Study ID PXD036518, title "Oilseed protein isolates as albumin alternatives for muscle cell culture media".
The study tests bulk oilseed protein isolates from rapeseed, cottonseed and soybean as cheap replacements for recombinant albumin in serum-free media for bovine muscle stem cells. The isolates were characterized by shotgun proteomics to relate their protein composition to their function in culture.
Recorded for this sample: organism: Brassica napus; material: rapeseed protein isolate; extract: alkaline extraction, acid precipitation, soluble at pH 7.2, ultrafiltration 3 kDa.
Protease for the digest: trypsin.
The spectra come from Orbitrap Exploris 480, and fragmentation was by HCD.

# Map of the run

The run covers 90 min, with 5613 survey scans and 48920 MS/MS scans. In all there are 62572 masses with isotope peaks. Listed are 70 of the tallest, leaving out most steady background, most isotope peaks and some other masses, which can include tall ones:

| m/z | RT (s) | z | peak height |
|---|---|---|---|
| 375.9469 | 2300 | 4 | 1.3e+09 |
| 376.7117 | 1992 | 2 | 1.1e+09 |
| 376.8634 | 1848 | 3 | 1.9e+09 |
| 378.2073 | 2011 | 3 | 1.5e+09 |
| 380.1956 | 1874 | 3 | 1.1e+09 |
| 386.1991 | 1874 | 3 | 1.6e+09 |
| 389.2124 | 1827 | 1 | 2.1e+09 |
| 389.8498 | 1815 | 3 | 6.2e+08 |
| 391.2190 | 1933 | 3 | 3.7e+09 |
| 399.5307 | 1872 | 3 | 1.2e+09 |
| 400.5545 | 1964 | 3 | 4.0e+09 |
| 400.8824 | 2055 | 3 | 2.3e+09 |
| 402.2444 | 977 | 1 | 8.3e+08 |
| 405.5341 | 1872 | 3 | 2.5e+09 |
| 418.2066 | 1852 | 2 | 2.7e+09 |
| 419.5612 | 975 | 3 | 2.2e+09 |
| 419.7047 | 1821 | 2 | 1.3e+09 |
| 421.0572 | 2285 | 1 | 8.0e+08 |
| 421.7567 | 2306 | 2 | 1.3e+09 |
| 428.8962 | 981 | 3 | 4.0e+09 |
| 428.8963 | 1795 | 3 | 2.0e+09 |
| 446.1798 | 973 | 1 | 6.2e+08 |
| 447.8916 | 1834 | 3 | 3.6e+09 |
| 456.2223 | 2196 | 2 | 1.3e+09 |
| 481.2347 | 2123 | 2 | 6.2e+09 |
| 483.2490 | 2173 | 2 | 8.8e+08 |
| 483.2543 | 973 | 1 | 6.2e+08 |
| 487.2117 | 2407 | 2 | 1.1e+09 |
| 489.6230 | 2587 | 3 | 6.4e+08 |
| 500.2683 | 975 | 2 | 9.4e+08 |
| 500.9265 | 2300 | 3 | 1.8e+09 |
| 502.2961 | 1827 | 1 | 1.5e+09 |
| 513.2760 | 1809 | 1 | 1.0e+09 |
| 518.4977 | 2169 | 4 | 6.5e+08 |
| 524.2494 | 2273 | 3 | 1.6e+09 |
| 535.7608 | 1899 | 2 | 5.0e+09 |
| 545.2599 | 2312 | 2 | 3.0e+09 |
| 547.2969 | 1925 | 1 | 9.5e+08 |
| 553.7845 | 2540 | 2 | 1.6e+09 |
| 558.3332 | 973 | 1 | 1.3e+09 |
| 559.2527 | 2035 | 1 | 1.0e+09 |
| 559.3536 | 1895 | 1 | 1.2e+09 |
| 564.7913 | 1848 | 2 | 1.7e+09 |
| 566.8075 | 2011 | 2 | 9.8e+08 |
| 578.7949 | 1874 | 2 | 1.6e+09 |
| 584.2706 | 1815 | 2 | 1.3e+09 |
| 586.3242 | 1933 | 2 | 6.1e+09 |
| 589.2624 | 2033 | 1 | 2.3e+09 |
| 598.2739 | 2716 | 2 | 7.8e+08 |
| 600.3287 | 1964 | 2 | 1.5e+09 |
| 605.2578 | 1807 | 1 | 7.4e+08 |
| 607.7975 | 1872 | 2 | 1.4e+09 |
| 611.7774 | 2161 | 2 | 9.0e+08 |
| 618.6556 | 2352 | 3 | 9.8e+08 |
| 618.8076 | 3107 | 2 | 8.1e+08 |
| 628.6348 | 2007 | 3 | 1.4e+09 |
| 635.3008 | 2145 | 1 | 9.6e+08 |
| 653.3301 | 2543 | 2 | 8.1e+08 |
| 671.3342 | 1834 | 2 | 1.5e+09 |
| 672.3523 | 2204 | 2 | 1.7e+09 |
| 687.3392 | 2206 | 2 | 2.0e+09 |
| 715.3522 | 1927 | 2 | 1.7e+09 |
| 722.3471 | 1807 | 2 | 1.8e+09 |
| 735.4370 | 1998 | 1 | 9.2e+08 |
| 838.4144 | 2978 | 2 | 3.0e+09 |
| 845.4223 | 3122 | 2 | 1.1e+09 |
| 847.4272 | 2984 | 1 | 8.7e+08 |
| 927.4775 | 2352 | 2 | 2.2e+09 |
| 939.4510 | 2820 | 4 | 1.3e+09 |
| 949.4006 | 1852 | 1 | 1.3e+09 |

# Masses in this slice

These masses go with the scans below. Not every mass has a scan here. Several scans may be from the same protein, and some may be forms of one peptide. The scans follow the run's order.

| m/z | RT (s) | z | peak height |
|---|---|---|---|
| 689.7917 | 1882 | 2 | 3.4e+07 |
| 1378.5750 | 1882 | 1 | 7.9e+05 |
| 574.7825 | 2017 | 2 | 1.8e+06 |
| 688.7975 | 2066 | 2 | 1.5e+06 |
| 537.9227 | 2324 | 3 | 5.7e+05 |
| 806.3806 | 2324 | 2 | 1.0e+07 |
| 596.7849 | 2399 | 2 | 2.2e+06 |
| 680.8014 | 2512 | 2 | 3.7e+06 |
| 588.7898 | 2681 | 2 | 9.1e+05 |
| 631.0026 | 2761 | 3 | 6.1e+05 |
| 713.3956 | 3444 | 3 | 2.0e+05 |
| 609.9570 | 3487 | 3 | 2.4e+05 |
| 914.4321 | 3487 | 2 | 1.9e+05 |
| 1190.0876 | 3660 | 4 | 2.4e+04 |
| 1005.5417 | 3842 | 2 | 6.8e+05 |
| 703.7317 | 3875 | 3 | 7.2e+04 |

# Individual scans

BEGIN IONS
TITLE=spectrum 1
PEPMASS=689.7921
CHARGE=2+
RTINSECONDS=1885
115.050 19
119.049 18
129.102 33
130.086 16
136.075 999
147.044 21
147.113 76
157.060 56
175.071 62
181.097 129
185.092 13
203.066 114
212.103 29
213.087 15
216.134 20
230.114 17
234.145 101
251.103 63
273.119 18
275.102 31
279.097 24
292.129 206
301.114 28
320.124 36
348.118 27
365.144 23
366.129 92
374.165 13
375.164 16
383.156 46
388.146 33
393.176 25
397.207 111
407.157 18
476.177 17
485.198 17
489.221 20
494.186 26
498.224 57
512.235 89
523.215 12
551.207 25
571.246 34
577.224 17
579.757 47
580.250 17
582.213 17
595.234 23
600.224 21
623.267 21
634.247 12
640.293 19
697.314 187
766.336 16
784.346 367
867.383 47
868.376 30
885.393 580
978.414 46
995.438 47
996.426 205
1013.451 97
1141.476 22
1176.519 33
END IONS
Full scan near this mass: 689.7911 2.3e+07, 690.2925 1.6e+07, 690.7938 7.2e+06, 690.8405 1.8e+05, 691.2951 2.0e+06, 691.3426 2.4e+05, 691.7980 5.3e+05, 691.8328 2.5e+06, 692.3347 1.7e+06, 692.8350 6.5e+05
Top candidate: SDYQTSGQDYSK
Confidence: 99%
Peak labels:
136.075 imm Y
885.393 y8
784.346 y7
292.129 internal YQ
996.426 y9-NH3
697.314 y6
203.066 b2
397.207 y3
234.145 y2
1013.451 y9
366.129 b3
512.235 y4
147.113 y1
251.103 internal YS
175.071 a2
498.224 y9-H2O 2+
579.757 y10-H2O 2+
867.383 y8-H2O
995.438 y9-H2O
1176.519 y10
388.146 internal SGQD
129.102 y1-H2O
212.103 internal QT-H2O
301.114 internal GQD
348.118 b3-H2O
494.186 b4
393.176 internal YQT
279.097 internal DY
595.234 b5
623.267 y5-NH3
216.134 y2-H2O
640.293 y5
273.119 internal SGQ
407.157 internal DYQ
230.114 internal QT
577.224 b5-H2O
476.177 b4-H2O
580.250 y10-NH3 2+
766.336 y7-H2O
375.164 internal YQT-H2O
130.086 y1-NH3
374.165 internal QTSG

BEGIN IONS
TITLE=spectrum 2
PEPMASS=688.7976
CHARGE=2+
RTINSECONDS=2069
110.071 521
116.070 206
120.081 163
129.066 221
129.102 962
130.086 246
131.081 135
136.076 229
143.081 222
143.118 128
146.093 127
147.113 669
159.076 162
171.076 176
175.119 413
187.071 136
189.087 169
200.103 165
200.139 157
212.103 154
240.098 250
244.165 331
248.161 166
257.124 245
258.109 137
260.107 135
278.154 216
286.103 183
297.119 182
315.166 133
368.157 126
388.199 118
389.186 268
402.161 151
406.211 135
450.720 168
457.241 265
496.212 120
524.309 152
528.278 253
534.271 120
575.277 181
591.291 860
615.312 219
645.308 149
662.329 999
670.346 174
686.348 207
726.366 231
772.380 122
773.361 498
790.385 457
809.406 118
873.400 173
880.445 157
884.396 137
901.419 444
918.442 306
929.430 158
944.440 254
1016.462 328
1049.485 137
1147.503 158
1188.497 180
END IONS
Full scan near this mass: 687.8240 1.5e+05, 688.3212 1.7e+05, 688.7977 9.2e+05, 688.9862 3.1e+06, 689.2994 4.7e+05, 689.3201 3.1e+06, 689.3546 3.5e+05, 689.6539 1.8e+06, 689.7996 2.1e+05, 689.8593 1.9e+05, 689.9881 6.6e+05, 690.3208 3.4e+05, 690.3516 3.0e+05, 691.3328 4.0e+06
Top candidate: STDEAM[Oxidation]SDYITK
Confidence: 99%
Peak labels:
129.102 y1-H2O
147.113 y1
944.440 y8
130.086 y1-NH3
726.366 y6
136.076 imm Y
286.103 b3-H2O
1188.497 y10
171.076 b2-H2O
873.400 y7
189.087 b2
248.161 y2
880.445 y8-CH4SO
524.309 y4
809.406 y7-CH4SO
Probable second peptide in the scan: AKDAAASAQDSMQQAGQQMK [z=3] - b2 200.139, y2 278.154, b3 315.166, y3 406.211, b5 457.241, b6 528.278, y4 534.271, y5 591.291, b7 615.312, y6 662.329, b8 686.348, y7 790.385, y8 918.442, b10 929.430, b11 1016.462, y9 1049.485, b12 1147.503

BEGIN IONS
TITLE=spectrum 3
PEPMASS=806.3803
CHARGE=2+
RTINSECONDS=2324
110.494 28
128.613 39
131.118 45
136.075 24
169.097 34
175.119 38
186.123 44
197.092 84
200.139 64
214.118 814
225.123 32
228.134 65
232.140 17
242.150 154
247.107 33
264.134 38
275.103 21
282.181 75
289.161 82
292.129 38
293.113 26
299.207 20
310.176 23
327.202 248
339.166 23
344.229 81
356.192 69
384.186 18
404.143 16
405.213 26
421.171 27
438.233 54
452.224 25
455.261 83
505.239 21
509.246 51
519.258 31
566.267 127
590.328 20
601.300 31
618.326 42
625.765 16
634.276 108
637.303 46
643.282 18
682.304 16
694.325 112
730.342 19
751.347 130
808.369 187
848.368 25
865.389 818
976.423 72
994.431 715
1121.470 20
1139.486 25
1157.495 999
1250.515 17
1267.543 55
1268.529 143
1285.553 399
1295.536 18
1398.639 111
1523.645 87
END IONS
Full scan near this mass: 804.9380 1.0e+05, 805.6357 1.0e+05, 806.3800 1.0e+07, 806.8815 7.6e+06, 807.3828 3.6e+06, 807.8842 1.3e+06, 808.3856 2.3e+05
Top candidate: VNIQYEGGGGAGGYGGR
Confidence: 99%
Peak labels:
1157.495 y13
865.389 y11
214.118 b2
994.431 y12
1285.553 y14
327.202 b3
808.369 y10
242.150 internal IQ
1268.529 y14-NH3
751.347 y9
566.267 y6
694.325 y8
1398.639 y15
634.276 y14-H2O 2+
197.092 b2-NH3
455.261 b4
289.161 y3
976.423 y12-H2O
356.192 internal NIQ
228.134 internal NI
200.139 internal NI-CO
1267.543 y14-H2O
438.233 b4-NH3
509.246 y5
637.303 y7
186.123 a2
618.326 b5
175.119 y1
264.134 internal QY-CO
292.129 internal QY
519.258 internal NIQY
601.300 b5-NH3
421.171 internal QYE
405.213 internal IQY
293.113 internal YE
452.224 y4
848.368 y11-NH3
1139.486 y13-H2O
136.075 imm Y
310.176 b3-NH3
275.103 internal YE-H2O
299.207 a3
590.328 a5
730.342 b6-NH3
643.282 y14 2+
232.140 y2

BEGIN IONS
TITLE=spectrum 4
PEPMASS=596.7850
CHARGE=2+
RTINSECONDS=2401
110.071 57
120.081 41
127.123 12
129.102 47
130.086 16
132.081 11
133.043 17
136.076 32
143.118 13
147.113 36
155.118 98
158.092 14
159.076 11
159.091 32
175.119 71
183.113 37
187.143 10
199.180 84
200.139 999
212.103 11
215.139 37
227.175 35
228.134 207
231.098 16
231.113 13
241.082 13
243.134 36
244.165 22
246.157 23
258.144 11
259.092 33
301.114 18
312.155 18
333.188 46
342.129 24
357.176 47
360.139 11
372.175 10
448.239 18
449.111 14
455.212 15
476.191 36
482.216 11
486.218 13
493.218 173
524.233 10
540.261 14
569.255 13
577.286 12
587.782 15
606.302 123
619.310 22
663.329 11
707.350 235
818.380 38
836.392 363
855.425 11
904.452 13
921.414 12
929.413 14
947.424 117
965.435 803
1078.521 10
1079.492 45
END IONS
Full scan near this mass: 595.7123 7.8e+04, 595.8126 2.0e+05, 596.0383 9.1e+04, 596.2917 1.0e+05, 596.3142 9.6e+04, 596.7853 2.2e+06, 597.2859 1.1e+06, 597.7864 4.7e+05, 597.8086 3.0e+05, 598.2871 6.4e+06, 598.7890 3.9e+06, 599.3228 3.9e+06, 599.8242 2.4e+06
Top candidate: NLEM[Oxidation]REQEK
Confidence: 50%
Peak labels:
200.139 a2
965.435 y7
836.392 y6
228.134 b2
947.424 y7-H2O
129.102 y1-H2O
357.176 b3
818.380 y6-H2O
215.139 internal LE-CO
243.134 internal LE
147.113 y1
130.086 y1-NH3
587.782 p-H2O 2+
258.144 y2-H2O
1078.521 y8

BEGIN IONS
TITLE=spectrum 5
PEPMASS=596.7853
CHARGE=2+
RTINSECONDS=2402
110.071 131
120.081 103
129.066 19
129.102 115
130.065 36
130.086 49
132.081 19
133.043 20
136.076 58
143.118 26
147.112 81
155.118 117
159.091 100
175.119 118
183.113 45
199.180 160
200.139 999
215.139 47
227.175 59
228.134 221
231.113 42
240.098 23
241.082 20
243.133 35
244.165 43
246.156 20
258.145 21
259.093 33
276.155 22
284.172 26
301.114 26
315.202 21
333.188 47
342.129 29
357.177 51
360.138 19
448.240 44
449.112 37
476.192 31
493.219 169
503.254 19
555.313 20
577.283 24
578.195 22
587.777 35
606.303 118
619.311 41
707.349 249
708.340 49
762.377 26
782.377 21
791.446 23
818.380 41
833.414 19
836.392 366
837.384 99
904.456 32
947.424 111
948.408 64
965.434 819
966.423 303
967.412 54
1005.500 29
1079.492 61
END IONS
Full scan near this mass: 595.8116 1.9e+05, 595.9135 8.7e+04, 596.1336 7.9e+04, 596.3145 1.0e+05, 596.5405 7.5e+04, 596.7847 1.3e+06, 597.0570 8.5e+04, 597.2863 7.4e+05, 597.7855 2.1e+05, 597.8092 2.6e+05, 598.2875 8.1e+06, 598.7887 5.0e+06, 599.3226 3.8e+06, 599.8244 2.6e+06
Top candidate: NLEM[Oxidation]REQEK
Confidence: 55%
Peak labels:
200.139 a2
965.434 y7
836.392 y6
228.134 b2
129.102 y1-H2O
947.424 y7-H2O
147.112 y1
948.408 y7-NH3
357.177 b3
130.086 y1-NH3
215.139 internal LE-CO
818.380 y6-H2O
243.133 internal LE
587.777 p-H2O 2+
276.155 y2
258.145 y2-H2O

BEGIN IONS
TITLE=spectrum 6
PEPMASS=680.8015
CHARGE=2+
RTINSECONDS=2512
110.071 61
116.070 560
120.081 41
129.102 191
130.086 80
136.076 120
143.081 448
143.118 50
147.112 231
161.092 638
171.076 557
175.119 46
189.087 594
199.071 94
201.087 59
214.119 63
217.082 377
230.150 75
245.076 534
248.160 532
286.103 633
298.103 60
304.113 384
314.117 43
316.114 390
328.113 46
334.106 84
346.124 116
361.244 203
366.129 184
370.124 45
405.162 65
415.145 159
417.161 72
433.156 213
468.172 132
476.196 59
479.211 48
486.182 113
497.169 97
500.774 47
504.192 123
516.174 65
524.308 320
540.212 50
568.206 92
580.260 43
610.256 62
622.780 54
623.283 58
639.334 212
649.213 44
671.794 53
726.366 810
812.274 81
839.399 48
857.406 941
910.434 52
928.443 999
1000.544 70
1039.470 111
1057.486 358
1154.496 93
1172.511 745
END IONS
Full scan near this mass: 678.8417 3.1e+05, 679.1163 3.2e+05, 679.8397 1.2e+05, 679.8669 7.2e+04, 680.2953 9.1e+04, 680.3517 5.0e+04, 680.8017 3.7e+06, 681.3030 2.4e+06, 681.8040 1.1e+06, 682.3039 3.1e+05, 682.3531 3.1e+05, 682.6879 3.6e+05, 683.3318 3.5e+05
Compared with scan 2, this peptide measures about 15.99 Da lighter. The peaks in common include scan 2's b2, y1, y2, y4 and y6. Moved by the same mass: that scan's y7 to 857.406, y8 to 928.443, y10 to 1172.511.
Top candidate: STDEAMSDYITK
Confidence: 99%
Peak labels:
928.443 y8
857.406 y7
726.366 y6
1172.511 y10
161.092 a2
286.103 b3-H2O
189.087 b2
171.076 b2-H2O
245.076 internal DE
248.160 y2
316.114 internal DEA
304.113 b3
217.082 internal TD
1057.486 y9
524.308 y4
147.112 y1
433.156 b4
639.334 y5
361.244 y3
129.102 y1-H2O
366.129 internal SDY
415.145 b4-H2O
504.192 b5
136.076 imm Y
346.124 internal TDE
486.182 b5-H2O
1039.470 y9-H2O
497.169 internal MSDY
199.071 internal TD-H2O
1154.496 y10-H2O
334.106 internal MSD
130.086 y1-NH3
230.150 y2-H2O
417.161 internal TDEA
405.162 a4
298.103 internal DEA-H2O
201.087 internal EA
476.196 a5
671.794 p-H2O 2+
910.434 y8-H2O
479.211 internal SDYI
839.399 y7-H2O
328.113 internal TDE-H2O

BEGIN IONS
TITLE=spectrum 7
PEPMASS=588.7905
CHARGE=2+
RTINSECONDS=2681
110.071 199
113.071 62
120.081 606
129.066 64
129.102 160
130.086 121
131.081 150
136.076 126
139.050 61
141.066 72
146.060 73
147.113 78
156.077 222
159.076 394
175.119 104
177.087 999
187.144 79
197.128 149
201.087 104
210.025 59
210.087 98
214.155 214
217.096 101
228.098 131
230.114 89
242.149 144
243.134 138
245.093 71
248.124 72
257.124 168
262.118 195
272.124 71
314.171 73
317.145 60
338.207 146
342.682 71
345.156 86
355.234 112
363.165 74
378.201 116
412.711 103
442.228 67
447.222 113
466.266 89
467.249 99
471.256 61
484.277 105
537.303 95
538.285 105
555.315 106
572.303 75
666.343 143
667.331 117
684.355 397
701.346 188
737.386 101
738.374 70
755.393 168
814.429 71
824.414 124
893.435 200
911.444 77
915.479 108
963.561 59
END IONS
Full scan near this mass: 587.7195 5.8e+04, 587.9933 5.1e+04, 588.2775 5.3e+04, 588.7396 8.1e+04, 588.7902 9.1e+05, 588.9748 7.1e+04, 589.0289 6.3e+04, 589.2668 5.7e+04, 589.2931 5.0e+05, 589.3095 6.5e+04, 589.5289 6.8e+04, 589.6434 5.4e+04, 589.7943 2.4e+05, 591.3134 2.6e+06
Top candidate: QLLEAEASSASA
Confidence: 99%
Peak labels:
177.087 y2
684.355 b6
159.076 y2-H2O
214.155 a2
755.393 b7
338.207 b3-NH3
242.149 b2
666.343 b6-H2O
243.134 internal LE
824.414 b8-H2O
667.331 b6-NH3
355.234 b3
555.315 b5
484.277 b4
538.285 b5-NH3
201.087 internal EA
737.386 b7-H2O
467.249 b4-NH3
537.303 b5-H2O
466.266 b4-H2O
230.114 y3-H2O
911.444 b9-H2O
314.171 internal LEA
248.124 y3
272.124 internal AEA
738.374 b7-NH3
317.145 y4-H2O

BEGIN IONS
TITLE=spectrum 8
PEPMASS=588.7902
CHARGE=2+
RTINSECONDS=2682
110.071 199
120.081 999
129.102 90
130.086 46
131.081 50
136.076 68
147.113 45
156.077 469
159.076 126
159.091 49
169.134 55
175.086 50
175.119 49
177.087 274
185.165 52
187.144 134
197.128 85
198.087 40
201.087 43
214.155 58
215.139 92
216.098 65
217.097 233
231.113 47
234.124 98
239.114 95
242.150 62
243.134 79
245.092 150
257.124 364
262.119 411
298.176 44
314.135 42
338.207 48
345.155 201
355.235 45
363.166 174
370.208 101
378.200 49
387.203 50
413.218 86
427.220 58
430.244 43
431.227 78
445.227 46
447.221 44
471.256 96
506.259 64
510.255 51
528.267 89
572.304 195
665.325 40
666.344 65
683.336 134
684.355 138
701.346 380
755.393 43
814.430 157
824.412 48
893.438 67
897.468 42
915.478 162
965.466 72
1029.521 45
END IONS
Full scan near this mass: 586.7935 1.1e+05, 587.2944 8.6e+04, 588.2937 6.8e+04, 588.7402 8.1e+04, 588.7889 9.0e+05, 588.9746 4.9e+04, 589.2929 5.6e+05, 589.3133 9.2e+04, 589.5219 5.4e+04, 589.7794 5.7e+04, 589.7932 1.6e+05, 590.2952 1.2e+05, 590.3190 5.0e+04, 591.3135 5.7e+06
The same precursor as scan 7 and at about the same time. The peaks in common include that scan's b2, b3, b6, b7 and y2.
Top candidate: QLLEAEASSASA
Confidence: 90%
Peak labels:
177.087 y2
684.355 b6
159.076 y2-H2O
666.344 b6-H2O
242.150 b2
214.155 a2
338.207 b3-NH3
824.412 b8-H2O
355.235 b3
755.393 b7

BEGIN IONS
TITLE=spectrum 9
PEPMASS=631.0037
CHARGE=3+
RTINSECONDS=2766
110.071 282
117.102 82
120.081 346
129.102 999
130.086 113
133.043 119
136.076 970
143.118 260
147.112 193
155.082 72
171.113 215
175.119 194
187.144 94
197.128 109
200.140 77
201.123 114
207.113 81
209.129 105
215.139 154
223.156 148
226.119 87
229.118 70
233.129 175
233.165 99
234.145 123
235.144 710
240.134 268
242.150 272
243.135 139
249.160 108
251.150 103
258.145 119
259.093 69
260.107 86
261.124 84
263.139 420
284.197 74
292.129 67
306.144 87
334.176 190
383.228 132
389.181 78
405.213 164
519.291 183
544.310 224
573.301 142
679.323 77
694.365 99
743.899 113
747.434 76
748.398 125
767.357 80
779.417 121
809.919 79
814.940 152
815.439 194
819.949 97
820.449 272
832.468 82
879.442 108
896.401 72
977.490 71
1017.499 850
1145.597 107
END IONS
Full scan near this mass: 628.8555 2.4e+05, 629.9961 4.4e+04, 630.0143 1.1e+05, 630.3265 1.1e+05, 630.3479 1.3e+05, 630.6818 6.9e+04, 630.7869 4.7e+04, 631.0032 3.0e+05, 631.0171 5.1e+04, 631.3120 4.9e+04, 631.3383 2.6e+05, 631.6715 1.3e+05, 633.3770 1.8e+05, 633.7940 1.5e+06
Top candidate: VYAAVLEKPGDGFPNVSK
Confidence: 99%
Peak labels:
129.102 y1-H2O
136.076 imm Y
1017.499 y10
235.144 a2
263.139 b2
120.081 imm F
242.150 internal AAV
240.134 internal EK-H2O
143.118 internal AV-CO
544.310 y5
171.113 internal AV
815.439 y16 2+ isotope
147.112 y1
334.176 b3
405.213 b4
215.139 internal LE-CO
814.940 y16 2+
573.301 y11 2+
243.135 internal LE
748.398 y7
234.145 y2
779.417 y15 2+
258.145 internal EK
743.899 y14 2+
130.086 y1-NH3
1145.597 y11
694.365 y13 2+
306.144 internal YAA
284.197 internal AVL
155.082 internal PG

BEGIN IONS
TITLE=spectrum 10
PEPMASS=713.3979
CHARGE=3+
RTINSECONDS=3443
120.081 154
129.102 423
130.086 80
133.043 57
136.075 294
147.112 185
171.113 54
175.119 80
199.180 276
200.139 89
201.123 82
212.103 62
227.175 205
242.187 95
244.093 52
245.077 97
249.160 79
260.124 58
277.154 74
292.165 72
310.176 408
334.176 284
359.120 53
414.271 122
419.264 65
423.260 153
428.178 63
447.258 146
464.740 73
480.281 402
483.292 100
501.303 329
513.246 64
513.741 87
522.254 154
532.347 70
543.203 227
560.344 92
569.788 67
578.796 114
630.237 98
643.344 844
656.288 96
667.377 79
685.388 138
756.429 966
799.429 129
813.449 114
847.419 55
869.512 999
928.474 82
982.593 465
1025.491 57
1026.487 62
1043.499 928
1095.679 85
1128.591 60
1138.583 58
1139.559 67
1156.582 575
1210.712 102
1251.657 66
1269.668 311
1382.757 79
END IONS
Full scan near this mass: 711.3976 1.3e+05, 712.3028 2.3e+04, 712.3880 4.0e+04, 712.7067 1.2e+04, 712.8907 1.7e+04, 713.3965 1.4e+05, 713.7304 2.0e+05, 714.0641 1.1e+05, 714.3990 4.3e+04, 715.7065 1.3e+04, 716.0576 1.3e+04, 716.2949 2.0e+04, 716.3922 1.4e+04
Top candidate: KLTASPSNEDLLILYGLYK
Confidence: 99%
Peak labels:
869.512 y7
756.429 y6
1043.499 b10
643.344 y5
1156.582 b11
982.593 y8
129.102 y1-H2O
310.176 y2
480.281 y4
501.303 b5
1269.668 b12
136.075 imm Y
334.176 internal LYG
199.180 internal LL-CO
543.203 internal PSNED
227.175 internal LL
147.112 y1
522.254 b10 2+
423.260 y3
447.258 internal ILYG
685.388 b7
799.429 b8
414.271 b4
578.796 b11 2+
1210.712 y10
483.292 b5-H2O
245.077 internal ED
656.288 internal PSNEDL
242.187 b2
513.741 b10-NH3 2+
1095.679 y9
928.474 b9
130.086 y1-NH3
249.160 internal LY-CO
667.377 b7-H2O
1382.757 b13
277.154 internal LY
464.740 b9 2+
292.165 y2-H2O
569.788 b11-H2O 2+
1139.559 b11-NH3
1251.657 b12-H2O
513.246 b10-H2O 2+
428.178 internal PSNE
1026.487 b10-H2O isotope
1128.591 a11
1138.583 b11-H2O
260.124 internal TAS
1025.491 b10-H2O
171.113 internal GL
359.120 internal NED
244.093 internal NE

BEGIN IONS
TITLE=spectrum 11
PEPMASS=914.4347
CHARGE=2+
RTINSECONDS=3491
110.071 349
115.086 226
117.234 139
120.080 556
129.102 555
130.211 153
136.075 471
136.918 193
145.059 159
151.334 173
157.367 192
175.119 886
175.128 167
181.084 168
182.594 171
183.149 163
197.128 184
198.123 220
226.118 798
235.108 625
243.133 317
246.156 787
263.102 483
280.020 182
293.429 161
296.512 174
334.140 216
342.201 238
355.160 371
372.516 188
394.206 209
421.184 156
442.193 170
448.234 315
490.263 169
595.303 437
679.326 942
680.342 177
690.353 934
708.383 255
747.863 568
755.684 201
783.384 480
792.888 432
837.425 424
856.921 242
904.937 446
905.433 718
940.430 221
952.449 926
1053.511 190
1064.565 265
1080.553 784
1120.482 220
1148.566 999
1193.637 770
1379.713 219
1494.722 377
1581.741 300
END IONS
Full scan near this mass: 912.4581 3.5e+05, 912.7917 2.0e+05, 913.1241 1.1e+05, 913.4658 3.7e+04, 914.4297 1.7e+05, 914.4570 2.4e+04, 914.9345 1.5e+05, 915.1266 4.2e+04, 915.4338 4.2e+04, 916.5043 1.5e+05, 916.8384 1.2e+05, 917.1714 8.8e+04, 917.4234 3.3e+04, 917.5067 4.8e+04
Top candidate: DFADGELKDELFC[Carbamidomethyl]IR
Confidence: 99%
Peak labels:
690.353 y11 2+
952.449 y7
175.119 y1
1080.553 y8
1193.637 y9
905.433 p-H2O 2+
235.108 a2
747.863 y12 2+
120.080 imm F
263.102 b2
783.384 y13 2+
595.303 y4
837.425 y6
1494.722 y12
243.133 internal EL
448.234 y3
708.383 y5
856.921 y14 2+
1120.482 b10
1379.713 y11
334.140 b3

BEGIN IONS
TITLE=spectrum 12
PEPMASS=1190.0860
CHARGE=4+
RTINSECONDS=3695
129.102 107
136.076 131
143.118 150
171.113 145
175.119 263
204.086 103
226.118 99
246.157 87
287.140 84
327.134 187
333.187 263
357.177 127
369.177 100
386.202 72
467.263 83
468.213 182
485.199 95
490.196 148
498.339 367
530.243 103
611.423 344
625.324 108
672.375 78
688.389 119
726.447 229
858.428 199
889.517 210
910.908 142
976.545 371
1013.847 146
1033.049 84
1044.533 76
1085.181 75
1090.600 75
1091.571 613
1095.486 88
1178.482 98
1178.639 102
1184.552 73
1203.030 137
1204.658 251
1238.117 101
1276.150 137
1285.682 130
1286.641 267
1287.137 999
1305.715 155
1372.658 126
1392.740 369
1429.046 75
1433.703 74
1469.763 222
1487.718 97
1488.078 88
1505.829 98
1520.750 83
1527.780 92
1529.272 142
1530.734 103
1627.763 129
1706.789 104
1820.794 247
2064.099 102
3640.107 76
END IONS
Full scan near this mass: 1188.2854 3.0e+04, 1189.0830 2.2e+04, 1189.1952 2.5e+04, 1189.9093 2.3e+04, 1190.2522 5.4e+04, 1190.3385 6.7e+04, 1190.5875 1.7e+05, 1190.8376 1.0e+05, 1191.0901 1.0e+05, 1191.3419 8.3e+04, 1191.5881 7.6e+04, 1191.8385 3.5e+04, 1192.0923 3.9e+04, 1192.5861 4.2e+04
Top candidate: no peptide assigned

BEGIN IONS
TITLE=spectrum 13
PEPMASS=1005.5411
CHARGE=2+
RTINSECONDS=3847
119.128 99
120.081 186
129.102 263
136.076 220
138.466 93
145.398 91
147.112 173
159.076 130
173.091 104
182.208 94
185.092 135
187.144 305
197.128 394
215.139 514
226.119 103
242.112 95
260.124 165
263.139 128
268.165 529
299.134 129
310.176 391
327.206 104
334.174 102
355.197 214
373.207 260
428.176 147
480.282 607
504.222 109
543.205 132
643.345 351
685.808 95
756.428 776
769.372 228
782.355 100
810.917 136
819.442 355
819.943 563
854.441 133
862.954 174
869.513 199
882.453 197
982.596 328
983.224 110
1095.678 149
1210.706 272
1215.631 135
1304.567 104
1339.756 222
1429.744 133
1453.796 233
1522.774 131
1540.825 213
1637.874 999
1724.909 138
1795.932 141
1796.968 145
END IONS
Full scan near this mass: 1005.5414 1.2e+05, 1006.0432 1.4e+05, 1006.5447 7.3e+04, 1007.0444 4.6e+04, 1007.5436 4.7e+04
Relative to scan 10, this peptide measures about 128.10 Da lighter. Recurring here: scan 10's y2, y4, y5, y6, y7, y8, y9 and y10. Moved by the same mass: that scan's b5 to 373.207 (b4 here).
Top candidate: LTASPSNEDLLILYGLYK
Confidence: 99%
Peak labels:
1637.874 y14
756.428 y6
480.282 y4
819.943 y14 2+ isotope
268.165 b3-H2O
215.139 b2
197.128 b2-H2O
310.176 y2
819.442 y14 2+
643.345 y5
982.596 y8
187.144 a2
1210.706 y10
129.102 y1-H2O
373.207 b4
1453.796 y12
1339.756 y11
136.076 imm Y
355.197 b4-H2O
1540.825 y13
869.513 y7
862.954 y15 2+
147.112 y1
260.124 internal TAS
1095.678 y9
428.176 internal PSNE
1795.932 y16
1724.909 y15
185.092 internal SP
854.441 y15-NH3 2+
543.205 internal PSNED
159.076 internal AS
299.134 internal PSN
173.091 internal TA
334.174 internal LYG
242.112 internal TAS-H2O

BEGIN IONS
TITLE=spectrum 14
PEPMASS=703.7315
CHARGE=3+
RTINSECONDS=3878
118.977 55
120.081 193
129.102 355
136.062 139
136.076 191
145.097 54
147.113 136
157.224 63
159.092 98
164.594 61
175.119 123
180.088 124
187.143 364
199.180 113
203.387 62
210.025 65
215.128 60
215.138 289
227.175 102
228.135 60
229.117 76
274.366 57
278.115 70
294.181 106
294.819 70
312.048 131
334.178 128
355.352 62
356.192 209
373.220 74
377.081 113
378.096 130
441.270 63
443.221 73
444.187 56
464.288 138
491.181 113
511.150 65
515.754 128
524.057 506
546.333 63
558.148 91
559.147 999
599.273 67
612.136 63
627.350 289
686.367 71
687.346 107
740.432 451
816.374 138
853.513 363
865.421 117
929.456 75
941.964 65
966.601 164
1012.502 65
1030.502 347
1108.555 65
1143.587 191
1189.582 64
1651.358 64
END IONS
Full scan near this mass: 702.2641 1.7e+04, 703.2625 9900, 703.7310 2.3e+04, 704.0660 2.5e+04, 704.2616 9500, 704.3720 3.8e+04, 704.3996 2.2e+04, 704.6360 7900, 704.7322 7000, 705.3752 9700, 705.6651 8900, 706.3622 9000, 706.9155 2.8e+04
Top candidate: TLTTKPSDADLLILYGLFK
Confidence: 99%
Peak labels:
740.432 y6
187.143 a2
853.513 y7
129.102 y1-H2O
1030.502 b10
215.138 b2
627.350 y5
120.081 imm F
136.076 imm Y
1143.587 b11
966.601 y8
464.288 y4
147.113 y1
334.178 internal LYG
515.754 b10 2+
294.181 y2
1012.502 b10-H2O

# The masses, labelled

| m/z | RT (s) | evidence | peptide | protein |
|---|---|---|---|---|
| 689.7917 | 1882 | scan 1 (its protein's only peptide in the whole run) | SDYQTSGQDYSK | Oleosin (A0A078GHK4) (rests on one peptide) |
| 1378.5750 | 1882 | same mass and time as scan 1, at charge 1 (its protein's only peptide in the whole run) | SDYQTSGQDYSK | Oleosin (A0A078GHK4) (rests on one peptide) |
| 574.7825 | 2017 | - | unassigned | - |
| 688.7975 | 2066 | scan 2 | STDEAM[Oxidation]SDYITK | Acyl-CoA-binding protein (Q39315) |
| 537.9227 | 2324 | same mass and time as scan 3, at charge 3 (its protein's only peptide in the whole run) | VNIQYEGGGGAGGYGGR | Oleosin (A0ABQ8CNF3) (rests on one peptide) |
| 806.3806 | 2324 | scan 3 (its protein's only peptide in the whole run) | VNIQYEGGGGAGGYGGR | Oleosin (A0ABQ8CNF3) (rests on one peptide) |
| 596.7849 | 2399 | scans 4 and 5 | NLEM[Oxidation]REQEK (uncertain) | - |
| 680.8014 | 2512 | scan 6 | STDEAMSDYITK | Acyl-CoA-binding protein (Q39315) |
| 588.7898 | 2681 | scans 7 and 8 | QLLEAEASSASA | Acyl-CoA-binding protein (Q39315) |
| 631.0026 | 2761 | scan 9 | VYAAVLEKPGDGFPNVSK | hypothetical protein (A0A816JCF8) |
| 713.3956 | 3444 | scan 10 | KLTASPSNEDLLILYGLYK | Acyl-CoA-binding protein (Q39315) |
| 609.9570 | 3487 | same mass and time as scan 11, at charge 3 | DFADGELKDELFC[Carbamidomethyl]IR | hypothetical protein (A0A078F627) |
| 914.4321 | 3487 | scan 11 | DFADGELKDELFC[Carbamidomethyl]IR | hypothetical protein (A0A078F627) |
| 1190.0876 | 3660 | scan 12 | unassigned | - |
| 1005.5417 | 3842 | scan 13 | LTASPSNEDLLILYGLYK | Acyl-CoA-binding protein (Q39315) |
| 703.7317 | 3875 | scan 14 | TLTTKPSDADLLILYGLFK | a variant or close relative of Acyl-CoA-binding protein (Q39315) |

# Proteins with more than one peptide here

- Scans 2, 6, 7, 8, 10, 13 and 14: 5 peptides of Acyl-CoA-binding protein (Q39315) or of its close relatives.